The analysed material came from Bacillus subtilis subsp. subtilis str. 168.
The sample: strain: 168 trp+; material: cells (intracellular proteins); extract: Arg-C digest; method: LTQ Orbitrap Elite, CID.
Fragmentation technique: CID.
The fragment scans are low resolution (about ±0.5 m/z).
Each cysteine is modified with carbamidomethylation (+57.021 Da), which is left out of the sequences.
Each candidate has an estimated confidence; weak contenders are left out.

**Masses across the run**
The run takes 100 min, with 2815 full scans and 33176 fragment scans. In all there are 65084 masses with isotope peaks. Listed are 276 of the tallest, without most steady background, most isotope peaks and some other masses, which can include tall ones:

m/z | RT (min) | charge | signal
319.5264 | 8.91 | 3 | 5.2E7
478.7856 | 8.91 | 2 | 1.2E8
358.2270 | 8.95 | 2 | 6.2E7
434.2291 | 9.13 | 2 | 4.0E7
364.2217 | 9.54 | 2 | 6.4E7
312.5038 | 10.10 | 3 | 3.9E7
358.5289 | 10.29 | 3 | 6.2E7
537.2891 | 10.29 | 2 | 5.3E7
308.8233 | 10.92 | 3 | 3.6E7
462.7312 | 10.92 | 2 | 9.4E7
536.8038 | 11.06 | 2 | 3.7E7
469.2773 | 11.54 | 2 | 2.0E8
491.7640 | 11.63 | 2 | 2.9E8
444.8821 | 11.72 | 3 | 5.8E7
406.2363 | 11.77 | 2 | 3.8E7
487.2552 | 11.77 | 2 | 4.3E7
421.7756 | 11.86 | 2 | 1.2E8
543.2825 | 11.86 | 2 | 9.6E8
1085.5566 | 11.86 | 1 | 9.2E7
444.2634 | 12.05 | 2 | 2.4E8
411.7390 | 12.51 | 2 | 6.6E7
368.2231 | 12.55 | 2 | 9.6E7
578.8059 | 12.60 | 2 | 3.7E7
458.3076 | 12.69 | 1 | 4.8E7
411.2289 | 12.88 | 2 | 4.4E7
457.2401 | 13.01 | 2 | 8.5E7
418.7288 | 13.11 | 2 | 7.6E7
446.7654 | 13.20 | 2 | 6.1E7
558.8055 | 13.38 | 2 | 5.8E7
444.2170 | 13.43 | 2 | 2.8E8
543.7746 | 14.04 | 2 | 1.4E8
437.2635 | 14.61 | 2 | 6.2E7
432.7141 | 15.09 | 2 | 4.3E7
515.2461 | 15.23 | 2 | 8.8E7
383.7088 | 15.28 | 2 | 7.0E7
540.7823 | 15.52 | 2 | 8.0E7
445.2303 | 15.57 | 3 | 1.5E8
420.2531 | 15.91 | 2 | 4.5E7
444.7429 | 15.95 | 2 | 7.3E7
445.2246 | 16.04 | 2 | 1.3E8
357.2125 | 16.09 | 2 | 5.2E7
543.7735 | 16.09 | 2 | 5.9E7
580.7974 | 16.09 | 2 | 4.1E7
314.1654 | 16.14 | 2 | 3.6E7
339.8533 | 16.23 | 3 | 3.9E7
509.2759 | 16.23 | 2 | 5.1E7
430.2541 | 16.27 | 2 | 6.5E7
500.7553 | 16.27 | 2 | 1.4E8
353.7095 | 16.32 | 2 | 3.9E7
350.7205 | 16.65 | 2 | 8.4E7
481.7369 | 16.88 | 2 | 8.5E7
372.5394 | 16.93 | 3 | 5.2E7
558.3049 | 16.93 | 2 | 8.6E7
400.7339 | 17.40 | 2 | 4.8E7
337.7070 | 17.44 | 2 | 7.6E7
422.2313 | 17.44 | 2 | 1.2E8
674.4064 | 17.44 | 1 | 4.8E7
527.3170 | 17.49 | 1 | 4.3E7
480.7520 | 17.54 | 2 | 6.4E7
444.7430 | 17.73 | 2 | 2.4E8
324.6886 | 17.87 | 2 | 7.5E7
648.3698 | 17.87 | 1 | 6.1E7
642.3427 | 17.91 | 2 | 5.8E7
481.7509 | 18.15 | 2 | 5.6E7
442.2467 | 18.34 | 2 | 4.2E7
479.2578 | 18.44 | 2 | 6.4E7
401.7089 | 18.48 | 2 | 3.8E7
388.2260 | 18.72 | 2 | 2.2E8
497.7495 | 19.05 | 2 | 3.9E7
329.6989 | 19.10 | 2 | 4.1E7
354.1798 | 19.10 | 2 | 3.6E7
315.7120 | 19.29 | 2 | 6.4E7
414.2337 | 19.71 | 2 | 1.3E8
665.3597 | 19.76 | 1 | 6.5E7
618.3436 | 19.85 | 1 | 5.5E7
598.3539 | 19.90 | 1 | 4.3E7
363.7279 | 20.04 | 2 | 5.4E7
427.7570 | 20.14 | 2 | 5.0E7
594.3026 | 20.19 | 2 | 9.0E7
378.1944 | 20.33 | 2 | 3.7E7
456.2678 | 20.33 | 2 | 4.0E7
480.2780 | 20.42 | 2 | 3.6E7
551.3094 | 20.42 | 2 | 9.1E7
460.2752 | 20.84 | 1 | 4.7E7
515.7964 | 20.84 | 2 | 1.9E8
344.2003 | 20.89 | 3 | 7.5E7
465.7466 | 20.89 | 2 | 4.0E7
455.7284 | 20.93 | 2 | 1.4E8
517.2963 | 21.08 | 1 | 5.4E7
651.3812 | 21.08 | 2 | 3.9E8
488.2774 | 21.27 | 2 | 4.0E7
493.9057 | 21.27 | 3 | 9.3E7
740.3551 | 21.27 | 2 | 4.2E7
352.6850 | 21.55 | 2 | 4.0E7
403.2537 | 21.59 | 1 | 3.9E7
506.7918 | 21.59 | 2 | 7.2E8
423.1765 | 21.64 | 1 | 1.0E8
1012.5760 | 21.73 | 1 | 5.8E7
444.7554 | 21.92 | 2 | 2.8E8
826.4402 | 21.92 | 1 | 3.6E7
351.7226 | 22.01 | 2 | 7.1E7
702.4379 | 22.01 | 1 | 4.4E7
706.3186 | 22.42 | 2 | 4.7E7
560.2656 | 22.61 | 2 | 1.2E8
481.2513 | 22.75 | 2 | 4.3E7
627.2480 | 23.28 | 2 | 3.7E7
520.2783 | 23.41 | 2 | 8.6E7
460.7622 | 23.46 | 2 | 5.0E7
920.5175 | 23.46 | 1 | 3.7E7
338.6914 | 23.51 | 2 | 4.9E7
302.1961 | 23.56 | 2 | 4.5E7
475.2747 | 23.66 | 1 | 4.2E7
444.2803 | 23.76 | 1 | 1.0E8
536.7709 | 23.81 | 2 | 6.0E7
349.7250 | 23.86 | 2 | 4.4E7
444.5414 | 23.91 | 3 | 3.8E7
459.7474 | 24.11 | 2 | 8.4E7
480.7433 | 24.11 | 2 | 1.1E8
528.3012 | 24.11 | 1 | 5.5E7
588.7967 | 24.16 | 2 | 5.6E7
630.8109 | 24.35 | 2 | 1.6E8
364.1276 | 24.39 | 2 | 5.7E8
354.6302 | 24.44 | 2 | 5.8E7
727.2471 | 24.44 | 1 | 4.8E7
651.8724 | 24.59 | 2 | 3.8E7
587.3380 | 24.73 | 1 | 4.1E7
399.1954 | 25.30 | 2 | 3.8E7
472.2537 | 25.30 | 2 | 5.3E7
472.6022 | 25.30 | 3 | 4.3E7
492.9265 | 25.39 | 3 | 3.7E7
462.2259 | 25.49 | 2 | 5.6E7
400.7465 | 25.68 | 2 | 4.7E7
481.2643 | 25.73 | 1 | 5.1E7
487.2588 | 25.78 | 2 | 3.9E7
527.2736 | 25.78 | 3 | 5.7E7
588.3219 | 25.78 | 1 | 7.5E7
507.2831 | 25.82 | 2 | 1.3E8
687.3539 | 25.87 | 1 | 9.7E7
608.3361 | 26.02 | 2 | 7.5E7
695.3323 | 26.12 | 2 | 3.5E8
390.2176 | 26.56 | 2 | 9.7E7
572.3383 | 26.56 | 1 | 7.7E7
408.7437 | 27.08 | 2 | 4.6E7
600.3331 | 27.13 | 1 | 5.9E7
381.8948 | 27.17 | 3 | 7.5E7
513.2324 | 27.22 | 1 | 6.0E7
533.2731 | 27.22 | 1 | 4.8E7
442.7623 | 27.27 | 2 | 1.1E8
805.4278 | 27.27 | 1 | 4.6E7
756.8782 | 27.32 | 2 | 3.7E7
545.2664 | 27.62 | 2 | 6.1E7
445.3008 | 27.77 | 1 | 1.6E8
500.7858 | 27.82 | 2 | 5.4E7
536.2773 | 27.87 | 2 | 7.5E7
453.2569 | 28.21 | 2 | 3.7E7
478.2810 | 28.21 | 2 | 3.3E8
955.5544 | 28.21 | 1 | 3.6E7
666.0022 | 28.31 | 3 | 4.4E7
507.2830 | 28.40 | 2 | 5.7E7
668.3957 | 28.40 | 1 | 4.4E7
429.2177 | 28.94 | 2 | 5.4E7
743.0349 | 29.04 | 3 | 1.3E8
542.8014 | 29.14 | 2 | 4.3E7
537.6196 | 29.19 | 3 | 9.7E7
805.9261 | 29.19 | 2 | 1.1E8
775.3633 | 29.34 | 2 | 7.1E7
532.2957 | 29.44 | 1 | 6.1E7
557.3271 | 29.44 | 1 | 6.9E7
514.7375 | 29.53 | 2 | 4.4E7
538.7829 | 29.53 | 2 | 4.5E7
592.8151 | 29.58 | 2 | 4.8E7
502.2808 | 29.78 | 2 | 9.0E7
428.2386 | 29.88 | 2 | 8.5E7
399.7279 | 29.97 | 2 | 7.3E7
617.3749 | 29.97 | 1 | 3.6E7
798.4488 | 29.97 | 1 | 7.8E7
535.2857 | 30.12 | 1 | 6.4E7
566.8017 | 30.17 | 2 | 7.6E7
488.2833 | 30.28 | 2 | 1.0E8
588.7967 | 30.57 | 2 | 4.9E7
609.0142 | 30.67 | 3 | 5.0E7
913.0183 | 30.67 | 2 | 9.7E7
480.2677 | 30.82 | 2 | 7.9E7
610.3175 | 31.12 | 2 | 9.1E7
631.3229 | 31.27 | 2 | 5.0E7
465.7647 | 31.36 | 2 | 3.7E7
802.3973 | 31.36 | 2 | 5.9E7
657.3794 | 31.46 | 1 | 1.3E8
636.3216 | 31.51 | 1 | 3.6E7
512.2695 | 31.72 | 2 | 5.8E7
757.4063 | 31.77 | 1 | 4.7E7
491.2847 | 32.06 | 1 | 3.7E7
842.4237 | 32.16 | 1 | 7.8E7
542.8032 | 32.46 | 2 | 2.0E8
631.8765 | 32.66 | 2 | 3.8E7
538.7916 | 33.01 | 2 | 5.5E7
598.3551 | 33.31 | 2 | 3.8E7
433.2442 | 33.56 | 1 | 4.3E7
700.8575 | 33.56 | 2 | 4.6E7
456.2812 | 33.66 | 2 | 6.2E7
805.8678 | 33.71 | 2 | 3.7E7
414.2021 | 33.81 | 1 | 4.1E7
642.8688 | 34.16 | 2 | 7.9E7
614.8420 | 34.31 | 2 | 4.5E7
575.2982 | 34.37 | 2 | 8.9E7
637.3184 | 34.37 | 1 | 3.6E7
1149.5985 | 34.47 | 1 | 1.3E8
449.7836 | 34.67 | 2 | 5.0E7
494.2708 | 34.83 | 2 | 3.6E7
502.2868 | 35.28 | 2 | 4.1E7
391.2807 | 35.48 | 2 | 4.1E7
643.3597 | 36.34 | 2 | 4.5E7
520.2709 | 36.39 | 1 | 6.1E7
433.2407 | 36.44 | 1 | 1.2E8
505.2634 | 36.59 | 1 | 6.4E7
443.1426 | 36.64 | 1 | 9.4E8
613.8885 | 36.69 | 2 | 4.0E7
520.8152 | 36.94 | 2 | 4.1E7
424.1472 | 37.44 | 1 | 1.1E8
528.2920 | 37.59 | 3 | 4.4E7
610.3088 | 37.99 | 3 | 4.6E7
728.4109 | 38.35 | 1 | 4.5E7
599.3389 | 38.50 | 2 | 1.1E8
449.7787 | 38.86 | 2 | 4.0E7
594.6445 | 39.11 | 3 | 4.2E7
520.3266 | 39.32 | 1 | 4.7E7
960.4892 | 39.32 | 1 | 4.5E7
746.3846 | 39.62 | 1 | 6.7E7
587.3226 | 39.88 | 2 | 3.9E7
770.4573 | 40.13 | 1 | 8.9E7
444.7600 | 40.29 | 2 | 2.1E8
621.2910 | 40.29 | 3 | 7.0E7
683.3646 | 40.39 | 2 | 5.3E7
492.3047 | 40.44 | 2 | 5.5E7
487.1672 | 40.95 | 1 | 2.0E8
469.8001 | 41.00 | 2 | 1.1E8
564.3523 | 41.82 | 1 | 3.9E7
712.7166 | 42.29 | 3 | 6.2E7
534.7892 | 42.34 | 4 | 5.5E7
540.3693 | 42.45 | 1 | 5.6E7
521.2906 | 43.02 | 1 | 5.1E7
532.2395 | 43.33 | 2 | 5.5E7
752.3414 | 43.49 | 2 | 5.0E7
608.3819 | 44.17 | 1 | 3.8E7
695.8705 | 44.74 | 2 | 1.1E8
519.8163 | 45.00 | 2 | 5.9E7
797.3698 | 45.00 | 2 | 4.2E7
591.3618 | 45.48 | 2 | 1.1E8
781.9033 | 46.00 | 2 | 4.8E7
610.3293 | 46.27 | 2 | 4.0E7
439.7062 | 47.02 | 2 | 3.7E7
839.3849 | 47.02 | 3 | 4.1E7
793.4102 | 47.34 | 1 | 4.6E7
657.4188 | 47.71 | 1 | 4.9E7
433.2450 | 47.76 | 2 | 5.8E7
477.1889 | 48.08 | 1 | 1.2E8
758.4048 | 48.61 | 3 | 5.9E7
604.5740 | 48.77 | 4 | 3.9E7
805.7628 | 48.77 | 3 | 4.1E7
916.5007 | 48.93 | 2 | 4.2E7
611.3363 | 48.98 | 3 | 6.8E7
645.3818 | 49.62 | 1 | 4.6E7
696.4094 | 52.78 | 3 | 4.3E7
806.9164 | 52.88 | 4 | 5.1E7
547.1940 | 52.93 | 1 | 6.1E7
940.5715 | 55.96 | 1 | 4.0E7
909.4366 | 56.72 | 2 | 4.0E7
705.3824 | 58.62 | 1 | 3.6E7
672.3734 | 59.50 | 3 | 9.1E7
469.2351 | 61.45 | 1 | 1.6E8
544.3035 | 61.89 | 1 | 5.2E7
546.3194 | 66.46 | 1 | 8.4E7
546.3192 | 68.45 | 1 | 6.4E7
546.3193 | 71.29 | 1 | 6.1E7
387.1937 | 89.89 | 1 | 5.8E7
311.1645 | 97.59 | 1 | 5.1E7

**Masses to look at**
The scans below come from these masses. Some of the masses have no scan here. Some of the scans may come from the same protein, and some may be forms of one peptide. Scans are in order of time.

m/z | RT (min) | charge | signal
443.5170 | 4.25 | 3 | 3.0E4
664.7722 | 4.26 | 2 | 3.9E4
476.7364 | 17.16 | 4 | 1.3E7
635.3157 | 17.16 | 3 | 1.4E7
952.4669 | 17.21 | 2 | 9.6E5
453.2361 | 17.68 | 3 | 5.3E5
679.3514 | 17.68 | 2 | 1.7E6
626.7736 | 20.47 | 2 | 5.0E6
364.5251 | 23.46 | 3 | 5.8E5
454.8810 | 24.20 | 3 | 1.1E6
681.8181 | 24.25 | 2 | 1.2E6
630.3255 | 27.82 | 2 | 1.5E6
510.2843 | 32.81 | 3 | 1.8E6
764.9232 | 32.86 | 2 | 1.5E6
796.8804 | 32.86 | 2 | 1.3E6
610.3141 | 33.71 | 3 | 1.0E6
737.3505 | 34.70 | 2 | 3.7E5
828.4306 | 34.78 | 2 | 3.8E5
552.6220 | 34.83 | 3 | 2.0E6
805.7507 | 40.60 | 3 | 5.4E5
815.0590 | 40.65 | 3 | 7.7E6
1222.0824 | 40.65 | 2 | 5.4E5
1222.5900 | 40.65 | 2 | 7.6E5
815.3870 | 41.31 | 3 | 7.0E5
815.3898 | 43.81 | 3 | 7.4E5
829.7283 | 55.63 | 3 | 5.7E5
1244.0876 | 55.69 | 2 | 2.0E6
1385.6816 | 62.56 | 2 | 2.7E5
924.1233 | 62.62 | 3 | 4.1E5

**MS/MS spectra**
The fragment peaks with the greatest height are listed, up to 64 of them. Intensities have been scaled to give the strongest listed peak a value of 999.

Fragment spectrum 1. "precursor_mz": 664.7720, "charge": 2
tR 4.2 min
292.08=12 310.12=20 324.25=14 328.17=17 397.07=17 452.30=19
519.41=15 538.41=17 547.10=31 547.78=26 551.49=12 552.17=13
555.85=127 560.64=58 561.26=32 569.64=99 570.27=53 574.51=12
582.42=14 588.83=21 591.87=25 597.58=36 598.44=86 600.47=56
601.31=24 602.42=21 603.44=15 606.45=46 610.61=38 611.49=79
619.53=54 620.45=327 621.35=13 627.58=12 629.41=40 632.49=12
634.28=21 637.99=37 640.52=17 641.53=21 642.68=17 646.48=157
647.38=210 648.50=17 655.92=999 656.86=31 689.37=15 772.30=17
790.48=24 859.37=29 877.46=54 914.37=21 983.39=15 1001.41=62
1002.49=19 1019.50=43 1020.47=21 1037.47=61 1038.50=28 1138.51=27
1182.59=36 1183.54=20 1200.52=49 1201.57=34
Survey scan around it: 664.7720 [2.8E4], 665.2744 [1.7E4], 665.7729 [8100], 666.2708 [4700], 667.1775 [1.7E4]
Ranking:
1. KYCSTCNSHTA (high, 99%)
Labelled peaks: {"y7": 790.48, "y8": 877.46, "y9": 1037.47, "y10": 1200.52, "b7": 914.37, "b8": 1001.41, "b9": 1138.51, "b9^2+": 569.64, "b10^2+": 620.45, "y8-H2O": 859.37, "y9-H2O": 1019.50, "y10-H2O": 1182.59, "prec-H2O^2+": 655.92, "b8 isotope": 1002.49, "y9 isotope": 1038.50, "y10 isotope": 1201.57}

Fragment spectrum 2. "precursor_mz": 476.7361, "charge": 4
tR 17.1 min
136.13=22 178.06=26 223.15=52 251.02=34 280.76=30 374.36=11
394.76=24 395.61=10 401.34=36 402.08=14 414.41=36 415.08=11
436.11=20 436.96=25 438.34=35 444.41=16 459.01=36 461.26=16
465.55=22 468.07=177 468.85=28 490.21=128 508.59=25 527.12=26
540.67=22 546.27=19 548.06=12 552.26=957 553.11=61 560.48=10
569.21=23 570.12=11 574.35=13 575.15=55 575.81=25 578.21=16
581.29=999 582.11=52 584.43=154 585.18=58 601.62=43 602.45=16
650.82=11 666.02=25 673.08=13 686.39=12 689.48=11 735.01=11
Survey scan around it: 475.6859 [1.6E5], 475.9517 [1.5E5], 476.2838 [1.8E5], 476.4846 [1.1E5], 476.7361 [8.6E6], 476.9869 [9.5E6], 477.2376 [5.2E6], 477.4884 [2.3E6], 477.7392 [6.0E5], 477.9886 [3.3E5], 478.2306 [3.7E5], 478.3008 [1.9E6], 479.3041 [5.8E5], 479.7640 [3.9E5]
Ranking:
1. YSGEHEWVKVEGEKAR (high, 99%)
Labelled peaks: {"y5^2+": 280.76, "y7^2+": 394.76, "y8^2+": 459.01, "y9^2+": 508.59, "y10^2+": 601.62, "y11^2+": 666.02, "y12^3+": 490.21, "y14^3+": 552.26, "y15^3+": 581.29, "b2": 251.02, "b12^3+": 468.07, "a2": 223.15}

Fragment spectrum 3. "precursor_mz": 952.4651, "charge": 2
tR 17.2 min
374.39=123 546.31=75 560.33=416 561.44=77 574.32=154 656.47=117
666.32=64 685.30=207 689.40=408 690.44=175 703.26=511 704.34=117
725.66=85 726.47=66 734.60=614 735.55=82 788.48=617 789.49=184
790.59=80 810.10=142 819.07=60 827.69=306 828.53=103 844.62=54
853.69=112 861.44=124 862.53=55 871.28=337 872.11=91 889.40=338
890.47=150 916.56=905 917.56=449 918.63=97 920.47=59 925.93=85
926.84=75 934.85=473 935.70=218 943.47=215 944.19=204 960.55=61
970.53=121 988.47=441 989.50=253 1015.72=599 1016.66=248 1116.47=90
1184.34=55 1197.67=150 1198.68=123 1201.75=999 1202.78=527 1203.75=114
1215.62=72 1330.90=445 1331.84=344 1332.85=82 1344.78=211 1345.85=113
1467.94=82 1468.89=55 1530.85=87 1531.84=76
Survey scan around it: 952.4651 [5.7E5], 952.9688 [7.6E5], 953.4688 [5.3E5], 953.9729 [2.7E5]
Ranking:
1. YSGEHEWVKVEGEKAR (high, 99%)
Labelled peaks: {"y3": 374.39, "y5": 560.33, "y6": 689.40, "y7": 788.48, "y8": 916.56, "y9": 1015.72, "y10": 1201.75, "y11": 1330.90, "y12": 1467.94, "y12^2+": 734.60, "y14^2+": 827.69, "y15^2+": 871.28, "b5": 574.32, "b6": 703.26, "b7": 889.40, "b8": 988.47, "b9": 1116.47, "b10": 1215.62, "b11": 1344.78, "b13": 1530.85, "y12-H2O^2+": 725.66, "b6-H2O": 685.30, "b8-H2O": 970.53, "b10-H2O": 1197.67, "a5": 546.31, "a7": 861.44, "a8": 960.55, "prec-H2O^2+": 943.47, "y5 isotope": 561.44, "y6 isotope": 690.44, "b6 isotope": 704.34, "y7 isotope": 789.49, "b7 isotope": 890.47, "y8 isotope": 917.56, "b8 isotope": 989.50, "y9 isotope": 1016.66, "b10-H2O isotope": 1198.68, "y10 isotope": 1202.78, "y11 isotope": 1331.84, "b11 isotope": 1345.85, "y12 isotope": 1468.89, "b13 isotope": 1531.84}

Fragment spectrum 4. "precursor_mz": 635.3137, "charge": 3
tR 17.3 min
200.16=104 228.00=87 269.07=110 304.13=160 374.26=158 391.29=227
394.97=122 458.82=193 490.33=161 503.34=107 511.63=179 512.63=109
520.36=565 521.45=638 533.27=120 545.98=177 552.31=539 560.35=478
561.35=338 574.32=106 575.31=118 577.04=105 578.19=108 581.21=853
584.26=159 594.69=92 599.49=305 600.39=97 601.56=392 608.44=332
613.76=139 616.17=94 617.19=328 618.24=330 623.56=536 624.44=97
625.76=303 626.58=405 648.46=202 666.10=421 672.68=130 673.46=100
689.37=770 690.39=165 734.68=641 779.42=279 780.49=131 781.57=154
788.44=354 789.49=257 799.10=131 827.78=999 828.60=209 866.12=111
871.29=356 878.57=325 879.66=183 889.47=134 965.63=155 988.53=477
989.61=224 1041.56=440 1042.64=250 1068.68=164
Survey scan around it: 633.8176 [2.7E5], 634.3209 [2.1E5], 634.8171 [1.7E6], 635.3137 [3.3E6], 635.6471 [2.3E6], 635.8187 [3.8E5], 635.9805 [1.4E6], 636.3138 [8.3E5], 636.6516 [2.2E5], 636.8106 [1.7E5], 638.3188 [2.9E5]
The same neutral mass as scan 3, at another charge and at about the same time. Shared peaks include scan 3's b8, y3, y5, y6, y7, y12^2+, y14^2+ and y15^2+.
Ranking:
1. YSGEHEWVKVEGEKAR (high, 99%)
Labelled peaks: {"y3": 374.26, "y4": 503.34, "y5": 560.35, "y6": 689.37, "y7": 788.44, "y7^2+": 394.97, "y8^2+": 458.82, "y10^2+": 601.56, "y11^2+": 666.10, "y12^2+": 734.68, "y13^2+": 799.10, "y13^3+": 533.27, "y14^2+": 827.78, "y14^3+": 552.31, "y15^2+": 871.29, "y15^3+": 581.21, "b5": 574.32, "b7": 889.47, "b8": 988.53, "b10^2+": 608.44, "b10-H2O^2+": 599.49, "y6 isotope": 690.39, "b8 isotope": 989.61}

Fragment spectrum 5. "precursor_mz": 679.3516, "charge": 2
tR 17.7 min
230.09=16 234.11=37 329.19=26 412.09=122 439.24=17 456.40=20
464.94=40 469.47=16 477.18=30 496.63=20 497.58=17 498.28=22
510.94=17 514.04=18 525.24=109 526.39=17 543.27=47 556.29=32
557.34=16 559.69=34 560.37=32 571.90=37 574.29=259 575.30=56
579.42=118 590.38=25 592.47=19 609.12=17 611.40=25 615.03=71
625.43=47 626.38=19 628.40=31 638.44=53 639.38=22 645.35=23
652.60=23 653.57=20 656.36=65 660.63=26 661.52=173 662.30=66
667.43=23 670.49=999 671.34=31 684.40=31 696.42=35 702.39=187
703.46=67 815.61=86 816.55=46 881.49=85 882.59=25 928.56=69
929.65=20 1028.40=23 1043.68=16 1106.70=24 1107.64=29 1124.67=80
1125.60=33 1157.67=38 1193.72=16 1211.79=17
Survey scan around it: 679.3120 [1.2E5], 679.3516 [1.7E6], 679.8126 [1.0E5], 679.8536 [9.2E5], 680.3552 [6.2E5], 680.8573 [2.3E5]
Ranking:
1. EAGGDLIKPNESK (high, 99%)
Labelled peaks: {"y2": 234.11, "y4": 477.18, "y5": 574.29, "y6": 702.39, "y7": 815.61, "y8": 928.56, "y8^2+": 464.94, "y11": 1157.67, "y11^2+": 579.42, "y12^2+": 615.03, "b6": 543.27, "b7": 656.36, "b9": 881.49, "b11": 1124.67, "y5-H2O": 556.29, "y6-H2O": 684.40, "b5-H2O": 412.09, "b6-H2O": 525.24, "b7-H2O": 638.44, "b11-H2O": 1106.70, "b11-NH3": 1107.64, "a3": 230.09, "a7": 628.40, "prec-H2O^2+": 670.49, "b6-H2O isotope": 526.39, "y5 isotope": 575.30, "b7-H2O isotope": 639.38, "y6 isotope": 703.46, "y7 isotope": 816.55, "b9 isotope": 882.59, "y8 isotope": 929.65, "b11 isotope": 1125.60}

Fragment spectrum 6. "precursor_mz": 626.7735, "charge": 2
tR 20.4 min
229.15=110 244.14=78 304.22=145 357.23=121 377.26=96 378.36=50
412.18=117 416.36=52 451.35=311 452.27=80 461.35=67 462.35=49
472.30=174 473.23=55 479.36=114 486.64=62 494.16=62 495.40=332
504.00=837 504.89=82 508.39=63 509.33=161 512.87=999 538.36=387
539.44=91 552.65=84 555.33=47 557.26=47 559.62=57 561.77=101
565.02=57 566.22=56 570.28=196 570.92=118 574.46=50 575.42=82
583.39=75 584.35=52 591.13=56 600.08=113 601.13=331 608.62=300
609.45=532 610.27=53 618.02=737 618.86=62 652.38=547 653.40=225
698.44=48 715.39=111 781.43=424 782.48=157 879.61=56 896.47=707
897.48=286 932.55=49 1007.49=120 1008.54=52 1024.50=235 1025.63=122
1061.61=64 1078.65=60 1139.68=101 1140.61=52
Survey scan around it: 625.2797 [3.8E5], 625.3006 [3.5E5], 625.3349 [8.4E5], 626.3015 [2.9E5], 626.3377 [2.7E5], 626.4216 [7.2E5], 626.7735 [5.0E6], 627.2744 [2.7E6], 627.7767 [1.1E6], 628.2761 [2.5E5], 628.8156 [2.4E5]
Ranking:
1. LDQDENSFER (high, 99%)
Labelled peaks: {"y2": 304.22, "y3": 451.35, "y4": 538.36, "y5": 652.38, "y6": 781.43, "y7": 896.47, "y8": 1024.50, "y8^2+": 512.87, "y9": 1139.68, "y9^2+": 570.28, "b2": 229.15, "b3": 357.23, "b4": 472.30, "b6": 715.39, "b9": 1078.65, "y8-NH3": 1007.49, "b5-H2O": 583.39, "b6-NH3": 698.44, "b8-NH3": 932.55, "b9-NH3": 1061.61, "prec-H2O^2+": 618.02, "y3 isotope": 452.27, "b4 isotope": 473.23, "y4 isotope": 539.44, "y5 isotope": 653.40, "y6 isotope": 782.48, "y7 isotope": 897.48, "y8-NH3 isotope": 1008.54, "y8 isotope": 1025.63, "y9 isotope": 1140.61}

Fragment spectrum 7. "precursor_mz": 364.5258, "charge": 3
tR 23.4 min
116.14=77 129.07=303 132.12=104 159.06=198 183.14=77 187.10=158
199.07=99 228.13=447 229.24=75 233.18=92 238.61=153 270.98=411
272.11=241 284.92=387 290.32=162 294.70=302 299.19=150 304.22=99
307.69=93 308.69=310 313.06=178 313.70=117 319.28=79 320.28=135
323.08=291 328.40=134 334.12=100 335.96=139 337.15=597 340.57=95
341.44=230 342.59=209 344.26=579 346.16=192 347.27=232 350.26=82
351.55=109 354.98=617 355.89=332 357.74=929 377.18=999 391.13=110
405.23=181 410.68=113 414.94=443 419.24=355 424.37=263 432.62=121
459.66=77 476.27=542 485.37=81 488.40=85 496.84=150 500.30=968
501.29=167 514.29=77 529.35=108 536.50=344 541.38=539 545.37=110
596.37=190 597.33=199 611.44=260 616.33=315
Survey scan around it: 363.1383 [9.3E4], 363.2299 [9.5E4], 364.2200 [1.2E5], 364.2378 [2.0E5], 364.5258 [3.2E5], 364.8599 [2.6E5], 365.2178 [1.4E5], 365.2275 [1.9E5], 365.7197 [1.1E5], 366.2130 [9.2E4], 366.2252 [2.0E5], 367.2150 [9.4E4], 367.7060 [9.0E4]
Ranking:
1. VKWAMVSDR (high, 99%)
Labelled peaks: {"y2": 290.32, "y3": 377.18, "y4": 476.27, "y4^2+": 238.61, "y5^2+": 304.22, "y7^2+": 432.62, "y8^2+": 496.84, "b2": 228.13, "b4": 485.37, "b5": 616.33, "b5^2+": 308.69, "b8^2+": 459.66, "immonium W": 159.06}

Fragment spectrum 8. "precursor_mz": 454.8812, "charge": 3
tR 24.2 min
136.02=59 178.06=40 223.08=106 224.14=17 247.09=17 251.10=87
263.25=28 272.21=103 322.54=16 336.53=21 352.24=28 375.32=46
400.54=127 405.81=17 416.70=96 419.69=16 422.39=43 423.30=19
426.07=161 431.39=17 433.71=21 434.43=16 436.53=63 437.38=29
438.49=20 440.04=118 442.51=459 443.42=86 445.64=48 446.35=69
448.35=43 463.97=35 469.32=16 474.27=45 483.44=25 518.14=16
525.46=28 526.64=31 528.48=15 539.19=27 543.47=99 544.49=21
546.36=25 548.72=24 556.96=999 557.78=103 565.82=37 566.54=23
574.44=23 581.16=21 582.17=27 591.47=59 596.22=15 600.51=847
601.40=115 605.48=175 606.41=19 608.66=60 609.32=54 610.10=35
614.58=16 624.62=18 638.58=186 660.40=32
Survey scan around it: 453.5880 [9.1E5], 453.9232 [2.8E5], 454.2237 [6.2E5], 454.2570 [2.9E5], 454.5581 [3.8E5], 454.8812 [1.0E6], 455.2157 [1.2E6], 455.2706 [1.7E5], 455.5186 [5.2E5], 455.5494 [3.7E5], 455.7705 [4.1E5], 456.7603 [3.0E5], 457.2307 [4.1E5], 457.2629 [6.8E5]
Compared with scan 3, the neutral mass is about 541.29 Da lighter. Shifted by that mass, divided by the ion's charge: scan 3's y8 to 375.32 (y3 here), y9 to 474.27 (y4 here), y10 to 660.40 (y5 here), y12^2+ to 463.97 (y7^2+ here), y14^2+ to 556.96 (y9^2+ here).
Ranking:
1. YSGEHEWVKVE (high, 99%)
Labelled peaks: {"y3": 375.32, "y4": 474.27, "y5": 660.40, "y7^2+": 463.97, "y9^2+": 556.96, "y10^2+": 600.51, "b2": 251.10, "a2": 223.08}

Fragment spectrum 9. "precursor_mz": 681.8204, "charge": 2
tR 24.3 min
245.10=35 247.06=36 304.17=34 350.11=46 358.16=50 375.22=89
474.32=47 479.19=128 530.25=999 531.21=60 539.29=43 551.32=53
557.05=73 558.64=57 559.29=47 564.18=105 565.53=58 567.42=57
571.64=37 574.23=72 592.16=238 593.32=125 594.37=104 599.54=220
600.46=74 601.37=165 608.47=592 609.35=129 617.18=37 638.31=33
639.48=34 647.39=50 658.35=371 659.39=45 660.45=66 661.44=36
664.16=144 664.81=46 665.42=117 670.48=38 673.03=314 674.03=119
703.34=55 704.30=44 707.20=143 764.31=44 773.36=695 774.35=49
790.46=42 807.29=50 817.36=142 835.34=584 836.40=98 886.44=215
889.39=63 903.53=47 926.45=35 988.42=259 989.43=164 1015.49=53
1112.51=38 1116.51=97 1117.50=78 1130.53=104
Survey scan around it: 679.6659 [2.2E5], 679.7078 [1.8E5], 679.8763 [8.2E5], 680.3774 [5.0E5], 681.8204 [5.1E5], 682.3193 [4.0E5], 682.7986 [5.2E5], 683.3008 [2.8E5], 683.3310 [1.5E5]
Same neutral mass as scan 8, in a different charge state and at about the same time. The peaks in common include that scan's y3, y4 and y5.
Ranking:
1. YSGEHEWVKVE (high, 99%)
Labelled peaks: {"y2": 247.06, "y3": 375.22, "y4": 474.32, "y5": 660.45, "y7": 926.45, "y9": 1112.51, "b5": 574.23, "b6": 703.34, "b7": 889.39, "b8": 988.42, "b9": 1116.51, "b10^2+": 608.47, "y3-NH3": 358.16, "prec-H2O^2+": 673.03, "y5 isotope": 661.44, "b8 isotope": 989.43, "b9 isotope": 1117.50}

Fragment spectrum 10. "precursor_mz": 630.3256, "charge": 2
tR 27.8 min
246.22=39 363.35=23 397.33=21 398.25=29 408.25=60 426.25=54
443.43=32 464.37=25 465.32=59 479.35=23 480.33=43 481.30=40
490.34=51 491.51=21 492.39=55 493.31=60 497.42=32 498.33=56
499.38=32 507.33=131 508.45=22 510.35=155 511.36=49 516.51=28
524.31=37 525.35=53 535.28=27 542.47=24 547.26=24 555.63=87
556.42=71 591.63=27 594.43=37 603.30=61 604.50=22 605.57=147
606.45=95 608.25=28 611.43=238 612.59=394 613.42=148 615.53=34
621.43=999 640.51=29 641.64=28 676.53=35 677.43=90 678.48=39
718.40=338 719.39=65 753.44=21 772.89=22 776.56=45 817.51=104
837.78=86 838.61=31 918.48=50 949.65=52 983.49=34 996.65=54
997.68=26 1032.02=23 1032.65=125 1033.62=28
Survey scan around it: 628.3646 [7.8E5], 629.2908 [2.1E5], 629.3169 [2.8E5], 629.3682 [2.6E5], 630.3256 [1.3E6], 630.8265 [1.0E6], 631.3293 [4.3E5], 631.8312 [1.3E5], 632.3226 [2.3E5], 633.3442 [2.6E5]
Ranking:
1. QVNTVDIEDVK (high, 99%)
Labelled peaks: {"y2": 246.22, "y4": 490.34, "y5": 603.30, "y6": 718.40, "y7": 817.51, "y8": 918.48, "y9": 1032.65, "b4": 443.43, "b5": 542.47, "b4-NH3": 426.25, "b5-H2O": 524.31, "b5-NH3": 525.35, "b7-NH3": 753.44, "b9-H2O": 996.65, "prec-H2O^2+": 621.43, "y4 isotope": 491.51, "y5 isotope": 604.50, "y6 isotope": 719.39, "b9-H2O isotope": 997.68, "y9 isotope": 1033.62}

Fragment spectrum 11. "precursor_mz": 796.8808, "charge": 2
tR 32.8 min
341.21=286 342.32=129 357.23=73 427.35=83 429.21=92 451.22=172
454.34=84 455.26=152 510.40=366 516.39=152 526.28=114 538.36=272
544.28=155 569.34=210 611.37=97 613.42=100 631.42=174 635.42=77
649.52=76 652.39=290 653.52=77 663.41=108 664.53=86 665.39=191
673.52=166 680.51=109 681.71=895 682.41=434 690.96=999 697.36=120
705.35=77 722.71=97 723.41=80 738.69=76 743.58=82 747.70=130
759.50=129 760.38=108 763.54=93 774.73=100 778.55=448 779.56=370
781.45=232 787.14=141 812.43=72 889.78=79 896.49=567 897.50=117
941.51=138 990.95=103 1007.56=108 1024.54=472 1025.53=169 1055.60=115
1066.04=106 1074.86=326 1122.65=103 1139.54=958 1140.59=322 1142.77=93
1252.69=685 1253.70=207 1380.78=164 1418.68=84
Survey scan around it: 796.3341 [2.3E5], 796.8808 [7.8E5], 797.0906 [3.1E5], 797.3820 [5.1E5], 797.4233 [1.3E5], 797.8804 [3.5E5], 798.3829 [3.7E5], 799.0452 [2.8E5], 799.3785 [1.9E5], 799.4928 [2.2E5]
Relative to scan 6, the neutral mass is about 340.21 Da heavier. Recurring here: that scan's y3, y4, y5, y6, y7, y8 and y9. Shifted by that mass: scan 6's b2 to 569.34 (b5 here), b3 to 697.36 (b6 here), b4 to 812.43 (b7 here), b6 to 1055.60 (b9 here), b9 to 1418.68 (b12 here).
Ranking:
1. VIQLDQDENSFER (high, 99%)
Labelled peaks: {"y3": 451.22, "y4": 538.36, "y5": 652.39, "y6": 781.45, "y7": 896.49, "y8": 1024.54, "y9": 1139.54, "y10": 1252.69, "y11": 1380.78, "y11^2+": 690.96, "y12^2+": 747.70, "b3": 341.21, "b4": 454.34, "b5": 569.34, "b6": 697.36, "b7": 812.43, "b8": 941.51, "b9": 1055.60, "b12": 1418.68, "y5-NH3": 635.42, "y12-H2O^2+": 738.69, "b6-NH3": 680.51, "y5 isotope": 653.52, "y7 isotope": 897.50, "y8 isotope": 1025.53, "y9 isotope": 1140.59, "y10 isotope": 1253.70}

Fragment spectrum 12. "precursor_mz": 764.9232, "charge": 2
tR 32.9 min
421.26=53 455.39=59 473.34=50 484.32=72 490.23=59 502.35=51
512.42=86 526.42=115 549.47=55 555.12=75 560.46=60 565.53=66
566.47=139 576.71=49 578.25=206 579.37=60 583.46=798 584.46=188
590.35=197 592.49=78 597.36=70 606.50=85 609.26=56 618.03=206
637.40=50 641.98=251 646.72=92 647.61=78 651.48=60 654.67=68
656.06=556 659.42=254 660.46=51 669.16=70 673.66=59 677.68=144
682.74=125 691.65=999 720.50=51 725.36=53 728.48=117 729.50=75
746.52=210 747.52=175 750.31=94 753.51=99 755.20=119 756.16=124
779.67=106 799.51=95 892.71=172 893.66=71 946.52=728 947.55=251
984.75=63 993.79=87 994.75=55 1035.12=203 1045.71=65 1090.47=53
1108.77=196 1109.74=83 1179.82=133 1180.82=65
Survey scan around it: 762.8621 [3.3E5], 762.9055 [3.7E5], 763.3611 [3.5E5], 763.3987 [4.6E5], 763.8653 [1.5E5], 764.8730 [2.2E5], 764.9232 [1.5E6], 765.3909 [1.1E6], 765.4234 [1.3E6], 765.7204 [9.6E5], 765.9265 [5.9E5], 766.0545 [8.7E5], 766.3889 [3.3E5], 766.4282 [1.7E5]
Ranking:
1. KKQVVPVLTDAMAE (high, 99%)
Labelled peaks: {"y4": 421.26, "y6": 637.40, "y7": 750.31, "y9": 946.52, "y10": 1045.71, "b4": 484.32, "b5": 583.46, "b7": 779.67, "b8": 892.71, "b9": 993.79, "b10": 1108.77, "b11": 1179.82, "b12^2+": 656.06, "b13^2+": 691.65, "b5-H2O": 565.53, "b5-NH3": 566.47, "prec-H2O^2+": 756.16, "b5 isotope": 584.46, "b8 isotope": 893.66, "y9 isotope": 947.55, "b9 isotope": 994.75, "b10 isotope": 1109.74, "b11 isotope": 1180.82}

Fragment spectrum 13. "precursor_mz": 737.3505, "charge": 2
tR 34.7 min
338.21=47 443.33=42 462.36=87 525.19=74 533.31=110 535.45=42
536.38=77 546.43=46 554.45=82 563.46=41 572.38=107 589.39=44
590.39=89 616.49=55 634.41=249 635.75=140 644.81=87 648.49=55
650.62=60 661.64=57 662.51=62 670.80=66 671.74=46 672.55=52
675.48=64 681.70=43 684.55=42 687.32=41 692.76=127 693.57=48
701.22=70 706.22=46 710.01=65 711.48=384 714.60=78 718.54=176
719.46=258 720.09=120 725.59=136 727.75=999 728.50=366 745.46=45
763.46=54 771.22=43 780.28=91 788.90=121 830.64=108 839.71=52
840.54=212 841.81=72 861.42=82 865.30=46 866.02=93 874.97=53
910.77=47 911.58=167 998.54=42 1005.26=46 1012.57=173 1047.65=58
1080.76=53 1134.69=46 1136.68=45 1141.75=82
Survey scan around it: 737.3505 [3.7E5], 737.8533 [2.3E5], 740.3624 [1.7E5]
Ranking:
1. ANFETAEPLYYR (high, 99%)
Labelled peaks: {"y2": 338.21, "y5": 711.48, "y6": 840.54, "y7": 911.58, "y8": 1012.57, "y9": 1141.75, "b4": 462.36, "b5": 563.46, "b6": 634.41, "b7": 763.46, "b10": 1136.68, "b5-NH3": 546.43, "b7-H2O": 745.46, "a5": 535.45}

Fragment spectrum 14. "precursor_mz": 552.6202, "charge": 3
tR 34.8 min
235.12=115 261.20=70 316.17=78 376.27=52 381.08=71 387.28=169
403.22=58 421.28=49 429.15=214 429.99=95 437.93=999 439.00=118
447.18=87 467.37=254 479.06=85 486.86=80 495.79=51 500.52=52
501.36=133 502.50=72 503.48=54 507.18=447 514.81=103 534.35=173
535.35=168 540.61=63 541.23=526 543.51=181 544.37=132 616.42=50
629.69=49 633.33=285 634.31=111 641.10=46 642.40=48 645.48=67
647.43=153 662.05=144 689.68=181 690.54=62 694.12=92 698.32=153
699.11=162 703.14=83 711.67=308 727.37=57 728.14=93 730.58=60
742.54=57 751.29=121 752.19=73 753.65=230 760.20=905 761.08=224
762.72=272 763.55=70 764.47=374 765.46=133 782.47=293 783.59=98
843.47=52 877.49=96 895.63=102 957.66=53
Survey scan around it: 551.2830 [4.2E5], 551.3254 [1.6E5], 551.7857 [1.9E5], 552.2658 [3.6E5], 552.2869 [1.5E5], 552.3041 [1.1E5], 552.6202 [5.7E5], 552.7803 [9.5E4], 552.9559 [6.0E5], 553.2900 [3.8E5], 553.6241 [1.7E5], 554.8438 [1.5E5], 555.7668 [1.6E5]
Ranking:
1. HPVGYIDLKWADKN (high, 99%)
Labelled peaks: {"y2": 261.20, "y3": 376.27, "y4": 447.18, "y5": 633.33, "y7^2+": 437.93, "y11^2+": 662.05, "y12^2+": 711.67, "y13^2+": 760.20, "y13^3+": 507.18, "b2": 235.12, "b7": 782.47, "b8": 895.63, "b11^2+": 641.10, "b12^2+": 698.32, "b13^2+": 762.72, "b3-H2O": 316.17, "b7-H2O": 764.47, "b8-H2O": 877.49, "b13-H2O^2+": 753.65, "y5 isotope": 634.31, "b7-H2O isotope": 765.46, "b7 isotope": 783.59}

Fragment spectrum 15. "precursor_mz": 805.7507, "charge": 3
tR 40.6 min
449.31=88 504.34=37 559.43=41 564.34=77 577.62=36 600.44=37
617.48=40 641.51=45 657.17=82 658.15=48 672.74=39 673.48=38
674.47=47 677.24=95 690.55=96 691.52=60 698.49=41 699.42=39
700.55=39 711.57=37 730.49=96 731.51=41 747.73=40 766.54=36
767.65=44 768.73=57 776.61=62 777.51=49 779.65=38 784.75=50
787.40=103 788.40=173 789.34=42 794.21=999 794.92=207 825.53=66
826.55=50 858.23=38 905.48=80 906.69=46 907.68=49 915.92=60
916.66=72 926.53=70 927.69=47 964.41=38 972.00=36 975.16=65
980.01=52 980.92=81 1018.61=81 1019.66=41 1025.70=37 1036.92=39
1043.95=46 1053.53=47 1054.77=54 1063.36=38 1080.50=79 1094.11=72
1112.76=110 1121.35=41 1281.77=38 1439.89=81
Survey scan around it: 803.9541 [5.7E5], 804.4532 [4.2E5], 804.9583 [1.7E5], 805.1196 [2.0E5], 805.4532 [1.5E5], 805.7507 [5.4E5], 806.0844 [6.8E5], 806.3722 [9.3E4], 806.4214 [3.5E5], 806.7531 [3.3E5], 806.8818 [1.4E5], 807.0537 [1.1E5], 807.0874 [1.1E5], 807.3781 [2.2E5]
Ranking:
1. QQSIKDIEEVQVLEVIDHHR (high, 99%)
Labelled peaks: {"y3": 449.31, "y4": 564.34, "y5": 677.24, "y6": 776.61, "y7": 905.48, "y8": 1018.61, "y16^2+": 980.01, "b6": 700.55, "b16^2+": 926.53, "b9-H2O": 1053.53, "b12-H2O^2+": 690.55, "y8 isotope": 1019.66}

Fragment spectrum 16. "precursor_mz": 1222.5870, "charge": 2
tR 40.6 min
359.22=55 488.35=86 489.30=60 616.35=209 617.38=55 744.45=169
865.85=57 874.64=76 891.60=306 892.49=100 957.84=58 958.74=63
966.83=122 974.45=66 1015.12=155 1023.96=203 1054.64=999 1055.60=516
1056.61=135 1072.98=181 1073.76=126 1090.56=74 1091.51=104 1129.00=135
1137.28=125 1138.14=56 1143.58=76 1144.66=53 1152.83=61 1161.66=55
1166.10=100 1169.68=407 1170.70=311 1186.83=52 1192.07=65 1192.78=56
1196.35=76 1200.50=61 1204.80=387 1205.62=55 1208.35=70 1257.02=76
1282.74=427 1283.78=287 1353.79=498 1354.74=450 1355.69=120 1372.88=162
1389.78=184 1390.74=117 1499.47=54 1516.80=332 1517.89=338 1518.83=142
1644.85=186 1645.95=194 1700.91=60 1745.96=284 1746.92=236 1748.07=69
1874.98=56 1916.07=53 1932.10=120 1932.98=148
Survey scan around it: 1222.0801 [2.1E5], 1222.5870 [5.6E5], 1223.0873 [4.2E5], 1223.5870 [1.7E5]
Ranking:
1. LGQVN(deam)GETQYALDYFKQESPR (low, 40%)
2. LGQVNGETQ(deam)YALDYFKQESPR (very low, 15%)
3. LGQVNGETQYALDYFKQESPR via the M+1 peak (very low, 10%)
4. LGQ(deam)VNGETQYALDYFKQESPR (very low, 10%)
5. other (very low, 25%)
Labelled peaks, taking the likeliest candidate: {"y3": 359.22, "y4": 488.35, "y5": 616.35, "y6": 744.45, "y7": 891.60, "y8": 1054.64, "y9": 1169.68, "y10": 1282.74, "y11": 1353.79, "y12": 1516.80, "y13": 1644.85, "y14": 1745.96, "y15": 1874.98, "y16": 1932.10, "y16^2+": 966.83, "y17^2+": 1023.96, "y20^2+": 1166.10, "b10": 1091.51, "b13": 1390.74, "b15": 1700.91, "y7-NH3": 874.64, "y17-H2O^2+": 1015.12, "y5 isotope": 617.38, "y7 isotope": 892.49, "y8 isotope": 1055.60, "y9 isotope": 1170.70, "y10 isotope": 1283.78, "y11 isotope": 1354.74, "y12 isotope": 1517.89, "y13 isotope": 1645.95, "y14 isotope": 1746.92, "y16 isotope": 1932.98}

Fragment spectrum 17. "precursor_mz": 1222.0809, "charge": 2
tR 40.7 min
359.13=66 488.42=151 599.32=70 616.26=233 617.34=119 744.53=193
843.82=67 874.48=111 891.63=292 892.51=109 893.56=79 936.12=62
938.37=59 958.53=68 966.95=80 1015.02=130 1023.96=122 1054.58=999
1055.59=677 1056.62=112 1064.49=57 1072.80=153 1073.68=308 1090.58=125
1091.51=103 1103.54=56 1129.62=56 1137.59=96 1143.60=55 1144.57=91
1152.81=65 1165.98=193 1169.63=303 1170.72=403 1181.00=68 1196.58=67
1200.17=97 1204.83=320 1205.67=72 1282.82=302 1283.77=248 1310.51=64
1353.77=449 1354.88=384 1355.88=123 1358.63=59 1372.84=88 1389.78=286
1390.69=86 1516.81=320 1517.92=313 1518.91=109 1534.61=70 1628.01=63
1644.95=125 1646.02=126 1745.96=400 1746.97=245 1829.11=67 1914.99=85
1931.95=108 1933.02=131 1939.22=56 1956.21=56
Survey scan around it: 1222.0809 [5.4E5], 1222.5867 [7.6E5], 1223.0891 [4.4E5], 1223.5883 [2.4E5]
Ranking:
1. LGQVNGETQYALDYFKQESPR (fairly high, 90%)
Labelled peaks: {"y4": 488.42, "y5": 616.26, "y6": 744.53, "y7": 891.63, "y8": 1054.58, "y9": 1169.63, "y10": 1282.82, "y11": 1353.77, "y12": 1516.81, "y13": 1644.95, "y14": 1745.96, "y15^2+": 938.37, "y16": 1931.95, "y16^2+": 966.95, "y17^2+": 1023.96, "y20^2+": 1165.98, "b10": 1090.58, "b13": 1389.78, "b17": 1956.21, "y5-NH3": 599.32, "y7-NH3": 874.48, "y13-NH3": 1628.01, "y16-NH3": 1914.99, "b11-H2O": 1143.60, "b11-NH3": 1144.57, "y5 isotope": 617.34, "y7 isotope": 892.51, "y8 isotope": 1055.59, "b10 isotope": 1091.51, "y10 isotope": 1283.77, "y11 isotope": 1354.88, "b13 isotope": 1390.69, "y12 isotope": 1517.92, "y13 isotope": 1646.02, "y14 isotope": 1746.97, "y16 isotope": 1933.02}

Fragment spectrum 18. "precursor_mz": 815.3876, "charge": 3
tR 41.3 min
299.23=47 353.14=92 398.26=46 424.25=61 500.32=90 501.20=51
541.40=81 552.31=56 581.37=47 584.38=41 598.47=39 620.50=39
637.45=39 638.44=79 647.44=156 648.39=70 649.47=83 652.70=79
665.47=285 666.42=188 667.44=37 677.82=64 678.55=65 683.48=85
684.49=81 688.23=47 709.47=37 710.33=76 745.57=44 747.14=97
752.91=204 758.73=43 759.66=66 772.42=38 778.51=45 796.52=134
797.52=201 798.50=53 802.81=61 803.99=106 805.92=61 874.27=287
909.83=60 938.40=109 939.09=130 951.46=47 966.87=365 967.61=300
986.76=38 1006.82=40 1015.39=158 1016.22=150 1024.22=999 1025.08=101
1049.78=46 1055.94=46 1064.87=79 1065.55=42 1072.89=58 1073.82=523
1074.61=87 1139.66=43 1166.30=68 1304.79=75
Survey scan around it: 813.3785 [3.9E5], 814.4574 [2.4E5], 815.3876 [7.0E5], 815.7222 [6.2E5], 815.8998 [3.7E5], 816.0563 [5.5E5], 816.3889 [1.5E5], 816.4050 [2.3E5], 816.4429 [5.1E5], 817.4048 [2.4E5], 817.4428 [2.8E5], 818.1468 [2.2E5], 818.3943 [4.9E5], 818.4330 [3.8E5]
Compared with scan 17, the neutral mass is about 0.99 Da heavier. The peaks in common include that scan's y15^2+, y16^2+, y17^2+ and y20^2+.
Ranking:
1. LGQVNGETQYALDYFKQ(deam)ESPR (fairly high, 85%)
2. LGQVNGETQ(deam)YALDYFKQESPR (very low, 5%)
The fragments leave the site open.
Labelled peaks, taking the likeliest candidate: {"y6": 745.57, "y11^2+": 677.82, "y12^2+": 759.66, "y15^2+": 938.40, "y16^2+": 966.87, "y17^2+": 1024.22, "y18^2+": 1073.82, "y20^2+": 1166.30, "b3": 299.23, "b4": 398.26, "b11^2+": 581.37, "y19-H2O^3+": 752.91, "b6-NH3": 552.31, "a6": 541.40}

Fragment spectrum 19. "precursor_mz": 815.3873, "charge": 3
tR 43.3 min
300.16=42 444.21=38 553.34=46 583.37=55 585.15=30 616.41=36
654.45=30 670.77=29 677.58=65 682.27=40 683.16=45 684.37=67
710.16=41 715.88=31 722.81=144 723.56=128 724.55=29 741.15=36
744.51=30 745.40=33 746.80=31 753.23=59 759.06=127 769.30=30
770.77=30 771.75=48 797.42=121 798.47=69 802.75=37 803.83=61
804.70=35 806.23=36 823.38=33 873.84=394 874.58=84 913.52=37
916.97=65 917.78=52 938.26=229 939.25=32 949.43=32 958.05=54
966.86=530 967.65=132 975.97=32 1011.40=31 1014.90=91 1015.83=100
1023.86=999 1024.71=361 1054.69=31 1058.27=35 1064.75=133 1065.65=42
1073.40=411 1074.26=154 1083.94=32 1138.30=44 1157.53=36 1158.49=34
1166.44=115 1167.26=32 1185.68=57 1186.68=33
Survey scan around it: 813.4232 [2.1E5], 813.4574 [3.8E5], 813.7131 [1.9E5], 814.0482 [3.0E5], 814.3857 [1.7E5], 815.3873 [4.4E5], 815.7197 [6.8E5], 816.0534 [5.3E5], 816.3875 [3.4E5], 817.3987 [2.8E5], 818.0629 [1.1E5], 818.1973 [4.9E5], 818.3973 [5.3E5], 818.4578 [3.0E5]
The same precursor as scan 18, but 2 min later. A modification may sit on another residue here, which would move the fragments between the two sites. The peaks in common include that scan's y15^2+, y16^2+, y17^2+, y18^2+ and y20^2+.
Ranking:
1. LGQVNGETQ(deam)YALDYFKQESPR (low, 60%)
2. LGQVN(deam)GETQYALDYFKQESPR (very low, 30%)
3. LGQ(deam)VNGETQYALDYFKQESPR (very low, 5%)
The fragments leave the site open.
Labelled peaks, taking the likeliest candidate: {"y5": 616.41, "y6": 744.51, "y12^2+": 759.06, "y13^2+": 823.38, "y14^2+": 873.84, "y15^2+": 938.26, "y16^2+": 966.86, "y17^2+": 1023.86, "y18^2+": 1073.40, "y20^2+": 1166.44, "y17-H2O^2+": 1014.90, "y18-H2O^2+": 1064.75}

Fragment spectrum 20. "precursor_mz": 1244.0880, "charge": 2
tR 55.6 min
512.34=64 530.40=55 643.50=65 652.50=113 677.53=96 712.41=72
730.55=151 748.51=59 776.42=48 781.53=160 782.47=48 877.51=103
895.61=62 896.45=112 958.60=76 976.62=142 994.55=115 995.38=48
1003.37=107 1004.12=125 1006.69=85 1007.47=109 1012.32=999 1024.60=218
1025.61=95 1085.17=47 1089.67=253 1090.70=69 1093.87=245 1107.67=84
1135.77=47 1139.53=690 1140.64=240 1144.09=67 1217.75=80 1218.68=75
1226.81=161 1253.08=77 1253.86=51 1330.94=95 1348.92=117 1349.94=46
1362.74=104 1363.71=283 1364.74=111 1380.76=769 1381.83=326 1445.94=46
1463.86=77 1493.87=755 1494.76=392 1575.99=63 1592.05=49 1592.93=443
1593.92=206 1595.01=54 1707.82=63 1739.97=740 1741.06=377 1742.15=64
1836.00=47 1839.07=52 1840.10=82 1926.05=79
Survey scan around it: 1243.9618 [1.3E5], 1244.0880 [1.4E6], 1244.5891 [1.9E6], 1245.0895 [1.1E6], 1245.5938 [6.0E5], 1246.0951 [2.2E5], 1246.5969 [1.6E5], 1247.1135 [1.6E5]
Compared with scan 11, this peptide measures about 894.41 Da heavier. The peaks in common include scan 11's y5, y6, y7, y8, y9 and y11. Moved by the same mass: that scan's b4 to 1348.92 (b12 here), b5 to 1463.86 (b13 here), b6 to 1592.05 (b14 here), b8 to 1836.00 (b16 here).
Ranking:
1. AETYPSVFVIQLDQDENSFER (high, 99%)
Labelled peaks: {"y5": 652.50, "y6": 781.53, "y7": 896.45, "y8": 1024.60, "y9": 1139.53, "y11": 1380.76, "y12": 1493.87, "y13": 1592.93, "y14": 1739.97, "y15": 1839.07, "y16": 1926.05, "y17^2+": 1012.32, "y18^2+": 1093.87, "b7": 748.51, "b8": 895.61, "b9": 994.55, "b10": 1107.67, "b12": 1348.92, "b13": 1463.86, "b14": 1592.05, "b16": 1836.00, "y8-NH3": 1007.47, "y11-H2O": 1362.74, "y11-NH3": 1363.71, "y13-NH3": 1575.99, "y17-H2O^2+": 1003.37, "b7-H2O": 730.55, "b8-H2O": 877.51, "b9-H2O": 976.62, "b10-H2O": 1089.67, "b11-H2O": 1217.75, "b12-H2O": 1330.94, "b13-H2O": 1445.94, "y6 isotope": 782.47, "b9 isotope": 995.38, "y8 isotope": 1025.61, "b10-H2O isotope": 1090.70, "y9 isotope": 1140.64, "b12 isotope": 1349.94, "y11-NH3 isotope": 1364.74, "y11 isotope": 1381.83, "y12 isotope": 1494.76, "y13 isotope": 1593.92, "y14 isotope": 1741.06}

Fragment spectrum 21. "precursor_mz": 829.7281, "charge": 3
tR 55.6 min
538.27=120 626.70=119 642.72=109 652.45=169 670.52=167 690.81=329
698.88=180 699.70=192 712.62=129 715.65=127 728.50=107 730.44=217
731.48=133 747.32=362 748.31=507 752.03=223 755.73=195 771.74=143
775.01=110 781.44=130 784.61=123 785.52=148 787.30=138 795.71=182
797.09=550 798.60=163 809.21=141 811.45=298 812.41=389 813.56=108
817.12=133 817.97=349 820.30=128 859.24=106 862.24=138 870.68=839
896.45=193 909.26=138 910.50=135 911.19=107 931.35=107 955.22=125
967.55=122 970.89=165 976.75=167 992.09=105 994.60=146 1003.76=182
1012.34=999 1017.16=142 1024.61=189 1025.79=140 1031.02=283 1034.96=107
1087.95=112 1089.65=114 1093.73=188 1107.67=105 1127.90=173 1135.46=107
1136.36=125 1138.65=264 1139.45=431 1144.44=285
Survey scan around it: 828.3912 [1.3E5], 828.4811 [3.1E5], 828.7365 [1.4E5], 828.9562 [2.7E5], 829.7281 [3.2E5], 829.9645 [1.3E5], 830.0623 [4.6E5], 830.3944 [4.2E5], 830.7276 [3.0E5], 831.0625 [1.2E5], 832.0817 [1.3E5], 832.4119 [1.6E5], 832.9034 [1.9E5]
The same neutral mass as scan 20, in a different charge state and at about the same time. Recurring here: that scan's b10, y5, y6, y7, y8, y9, y17^2+ and y18^2+.
Ranking:
1. AETYPSVFVIQLDQDENSFER (high, 99%)
Labelled peaks: {"y4": 538.27, "y5": 652.45, "y6": 781.44, "y7": 896.45, "y8": 1024.61, "y9": 1139.45, "y11^2+": 690.81, "y12^2+": 747.32, "y13^2+": 797.09, "y14^2+": 870.68, "y17^2+": 1012.34, "y18^2+": 1093.73, "y19^2+": 1144.44, "b7": 748.31, "b9": 994.60, "b10": 1107.67, "b7-H2O": 730.44, "b7-H2O isotope": 731.48, "y8 isotope": 1025.79}

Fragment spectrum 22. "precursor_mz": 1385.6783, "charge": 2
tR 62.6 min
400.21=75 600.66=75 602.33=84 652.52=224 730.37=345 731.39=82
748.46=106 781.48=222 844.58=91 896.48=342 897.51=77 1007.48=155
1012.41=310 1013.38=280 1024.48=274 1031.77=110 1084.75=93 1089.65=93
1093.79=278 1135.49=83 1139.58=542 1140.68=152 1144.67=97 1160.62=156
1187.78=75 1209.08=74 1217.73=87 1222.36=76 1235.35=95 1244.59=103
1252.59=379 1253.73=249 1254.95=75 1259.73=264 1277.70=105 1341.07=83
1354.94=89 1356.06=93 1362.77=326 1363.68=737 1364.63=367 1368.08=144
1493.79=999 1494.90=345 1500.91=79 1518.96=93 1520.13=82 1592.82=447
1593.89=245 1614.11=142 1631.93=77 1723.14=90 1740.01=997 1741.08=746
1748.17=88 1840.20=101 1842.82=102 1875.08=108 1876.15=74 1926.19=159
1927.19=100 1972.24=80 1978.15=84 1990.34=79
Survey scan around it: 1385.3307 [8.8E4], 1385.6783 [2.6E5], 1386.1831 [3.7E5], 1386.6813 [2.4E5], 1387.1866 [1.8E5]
Compared with scan 21, this peptide measures about 283.18 Da heavier. The peaks in common include scan 21's y5, y6, y7, y8, y9, y17^2+ and y18^2+. Shifted by that mass: scan 21's b7 to 1031.77 (b10 here), b9 to 1277.70 (b12 here).
Ranking:
1. GILAETYPSVFVIQLDQDENSFER (high, 99%)
Labelled peaks: {"y5": 652.52, "y6": 781.48, "y7": 896.48, "y8": 1024.48, "y9": 1139.58, "y10": 1252.59, "y12": 1493.79, "y13": 1592.82, "y14": 1740.01, "y16": 1926.19, "y17^2+": 1012.41, "y18^2+": 1093.79, "b7": 748.46, "b10": 1031.77, "b12": 1277.70, "b14": 1518.96, "b15": 1631.93, "b17": 1875.08, "y8-NH3": 1007.48, "y11-NH3": 1363.68, "y18-H2O^2+": 1084.75, "y21-H2O^2+": 1235.35, "b7-H2O": 730.37, "b11-H2O": 1160.62, "b12-H2O": 1259.73, "b14-H2O": 1500.91, "b7-H2O isotope": 731.39, "y7 isotope": 897.51, "y9 isotope": 1140.68, "y10 isotope": 1253.73, "y11-NH3 isotope": 1364.63, "y12 isotope": 1494.90, "b14 isotope": 1520.13, "y13 isotope": 1593.89, "y14 isotope": 1741.08, "b17 isotope": 1876.15, "y16 isotope": 1927.19}

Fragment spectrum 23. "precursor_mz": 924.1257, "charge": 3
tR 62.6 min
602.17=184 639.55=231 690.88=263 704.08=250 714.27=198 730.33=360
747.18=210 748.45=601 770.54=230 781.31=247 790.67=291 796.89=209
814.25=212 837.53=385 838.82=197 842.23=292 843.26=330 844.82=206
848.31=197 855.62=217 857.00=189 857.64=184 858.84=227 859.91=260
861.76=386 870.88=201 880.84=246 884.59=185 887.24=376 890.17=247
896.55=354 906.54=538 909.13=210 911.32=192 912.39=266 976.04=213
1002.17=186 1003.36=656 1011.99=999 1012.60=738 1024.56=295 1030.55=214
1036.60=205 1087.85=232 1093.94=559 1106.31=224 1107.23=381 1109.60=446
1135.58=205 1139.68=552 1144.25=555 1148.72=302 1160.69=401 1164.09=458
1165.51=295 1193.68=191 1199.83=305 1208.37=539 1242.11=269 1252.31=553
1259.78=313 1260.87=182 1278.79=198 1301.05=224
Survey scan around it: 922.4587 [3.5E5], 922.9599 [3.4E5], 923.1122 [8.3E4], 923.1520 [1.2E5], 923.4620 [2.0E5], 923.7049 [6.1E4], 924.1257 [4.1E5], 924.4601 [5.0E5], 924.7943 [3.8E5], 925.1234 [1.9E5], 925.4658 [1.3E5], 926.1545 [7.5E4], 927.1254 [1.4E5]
Same neutral mass as scan 22, at another charge and at about the same time. The peaks in common include scan 22's b7, y6, y7, y8, y9, y17^2+ and y18^2+.
Ranking:
1. GILAETYPSVFVIQLDQDENSFER (high, 99%)
Labelled peaks: {"y6": 781.31, "y7": 896.55, "y8": 1024.56, "y9": 1139.68, "y13^2+": 796.89, "y14^2+": 870.88, "y17^2+": 1011.99, "y18^2+": 1093.94, "y19^2+": 1144.25, "y22^2+": 1301.05, "b7": 748.45, "b12^2+": 639.55, "b21^2+": 1160.69}

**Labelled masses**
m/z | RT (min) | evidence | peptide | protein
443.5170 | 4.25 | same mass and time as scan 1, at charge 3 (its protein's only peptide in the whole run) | KYCSTCNSHTA | rpmGB (rests on one peptide)
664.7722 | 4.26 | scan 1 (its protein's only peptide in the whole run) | KYCSTCNSHTA | rpmGB (rests on one peptide)
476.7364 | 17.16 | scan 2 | YSGEHEWVKVEGEKAR | gcvH
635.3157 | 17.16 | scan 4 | YSGEHEWVKVEGEKAR | gcvH
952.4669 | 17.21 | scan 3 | YSGEHEWVKVEGEKAR | gcvH
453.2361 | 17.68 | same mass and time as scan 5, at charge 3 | EAGGDLIKPNESK | dppE
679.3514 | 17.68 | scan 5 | EAGGDLIKPNESK | dppE
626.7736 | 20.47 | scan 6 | LDQDENSFER | veg
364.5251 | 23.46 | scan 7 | VKWAMVSDR | dppE
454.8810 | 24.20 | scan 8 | YSGEHEWVKVE | gcvH
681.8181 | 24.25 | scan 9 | YSGEHEWVKVE | gcvH
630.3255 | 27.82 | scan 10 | QVNTVDIEDVK | ppaC
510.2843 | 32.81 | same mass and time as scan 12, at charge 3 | KKQVVPVLTDAMAE | ppaC
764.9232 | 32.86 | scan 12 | KKQVVPVLTDAMAE | ppaC
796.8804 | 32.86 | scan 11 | VIQLDQDENSFER | veg
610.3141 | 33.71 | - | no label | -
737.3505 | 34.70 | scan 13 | ANFETAEPLYYR | ppaC
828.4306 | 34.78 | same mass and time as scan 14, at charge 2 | HPVGYIDLKWADKN | dppE
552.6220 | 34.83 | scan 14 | HPVGYIDLKWADKN | dppE
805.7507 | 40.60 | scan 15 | QQSIKDIEEVQVLEVIDHHR | ppaC
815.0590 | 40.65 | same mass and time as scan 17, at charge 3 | LGQVNGETQYALDYFKQESPR | ppaC
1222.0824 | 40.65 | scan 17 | LGQVNGETQYALDYFKQESPR | ppaC
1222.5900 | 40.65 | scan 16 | LGQVN(deam)GETQYALDYFKQESPR (only a guess) | ppaC, if the peptide is right
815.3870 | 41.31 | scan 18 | LGQVNGETQYALDYFKQ(deam)ESPR (site uncertain) | ppaC
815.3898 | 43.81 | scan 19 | LGQVNGETQ(deam)YALDYFKQESPR (site uncertain) | ppaC
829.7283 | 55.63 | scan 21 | AETYPSVFVIQLDQDENSFER | veg
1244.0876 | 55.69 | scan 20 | AETYPSVFVIQLDQDENSFER | veg
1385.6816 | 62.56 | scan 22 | GILAETYPSVFVIQLDQDENSFER | veg
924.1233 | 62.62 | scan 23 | GILAETYPSVFVIQLDQDENSFER | veg

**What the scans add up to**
- Scans 2, 3, 4, 8 and 9: 2 peptides of Glycine cleavage system H protein (gcvH, O32174). These scans cover residues 9-24 of its 127 residues.
- Scans 5, 7 and 14: 3 peptides of Dipeptide-binding protein DppE (dppE, P26906). These scans cover residues 251-259, 358-370 and 530-543 of its 543 residues.
- Scans 6, 11, 20, 21, 22 and 23: 4 peptides of Protein Veg (veg, P37466). These scans cover residues 36-59 of its 86 residues.
- Scans 10, 12, 13, 15, 17, 18 and 19: 5 peptides of Manganese-dependent inorganic pyrophosphatase (ppaC, P37487). These scans cover residues 39-59, 80-99, 101-112, 218-228 and 296-309 of its 309 residues. Scan 16 may belong here too.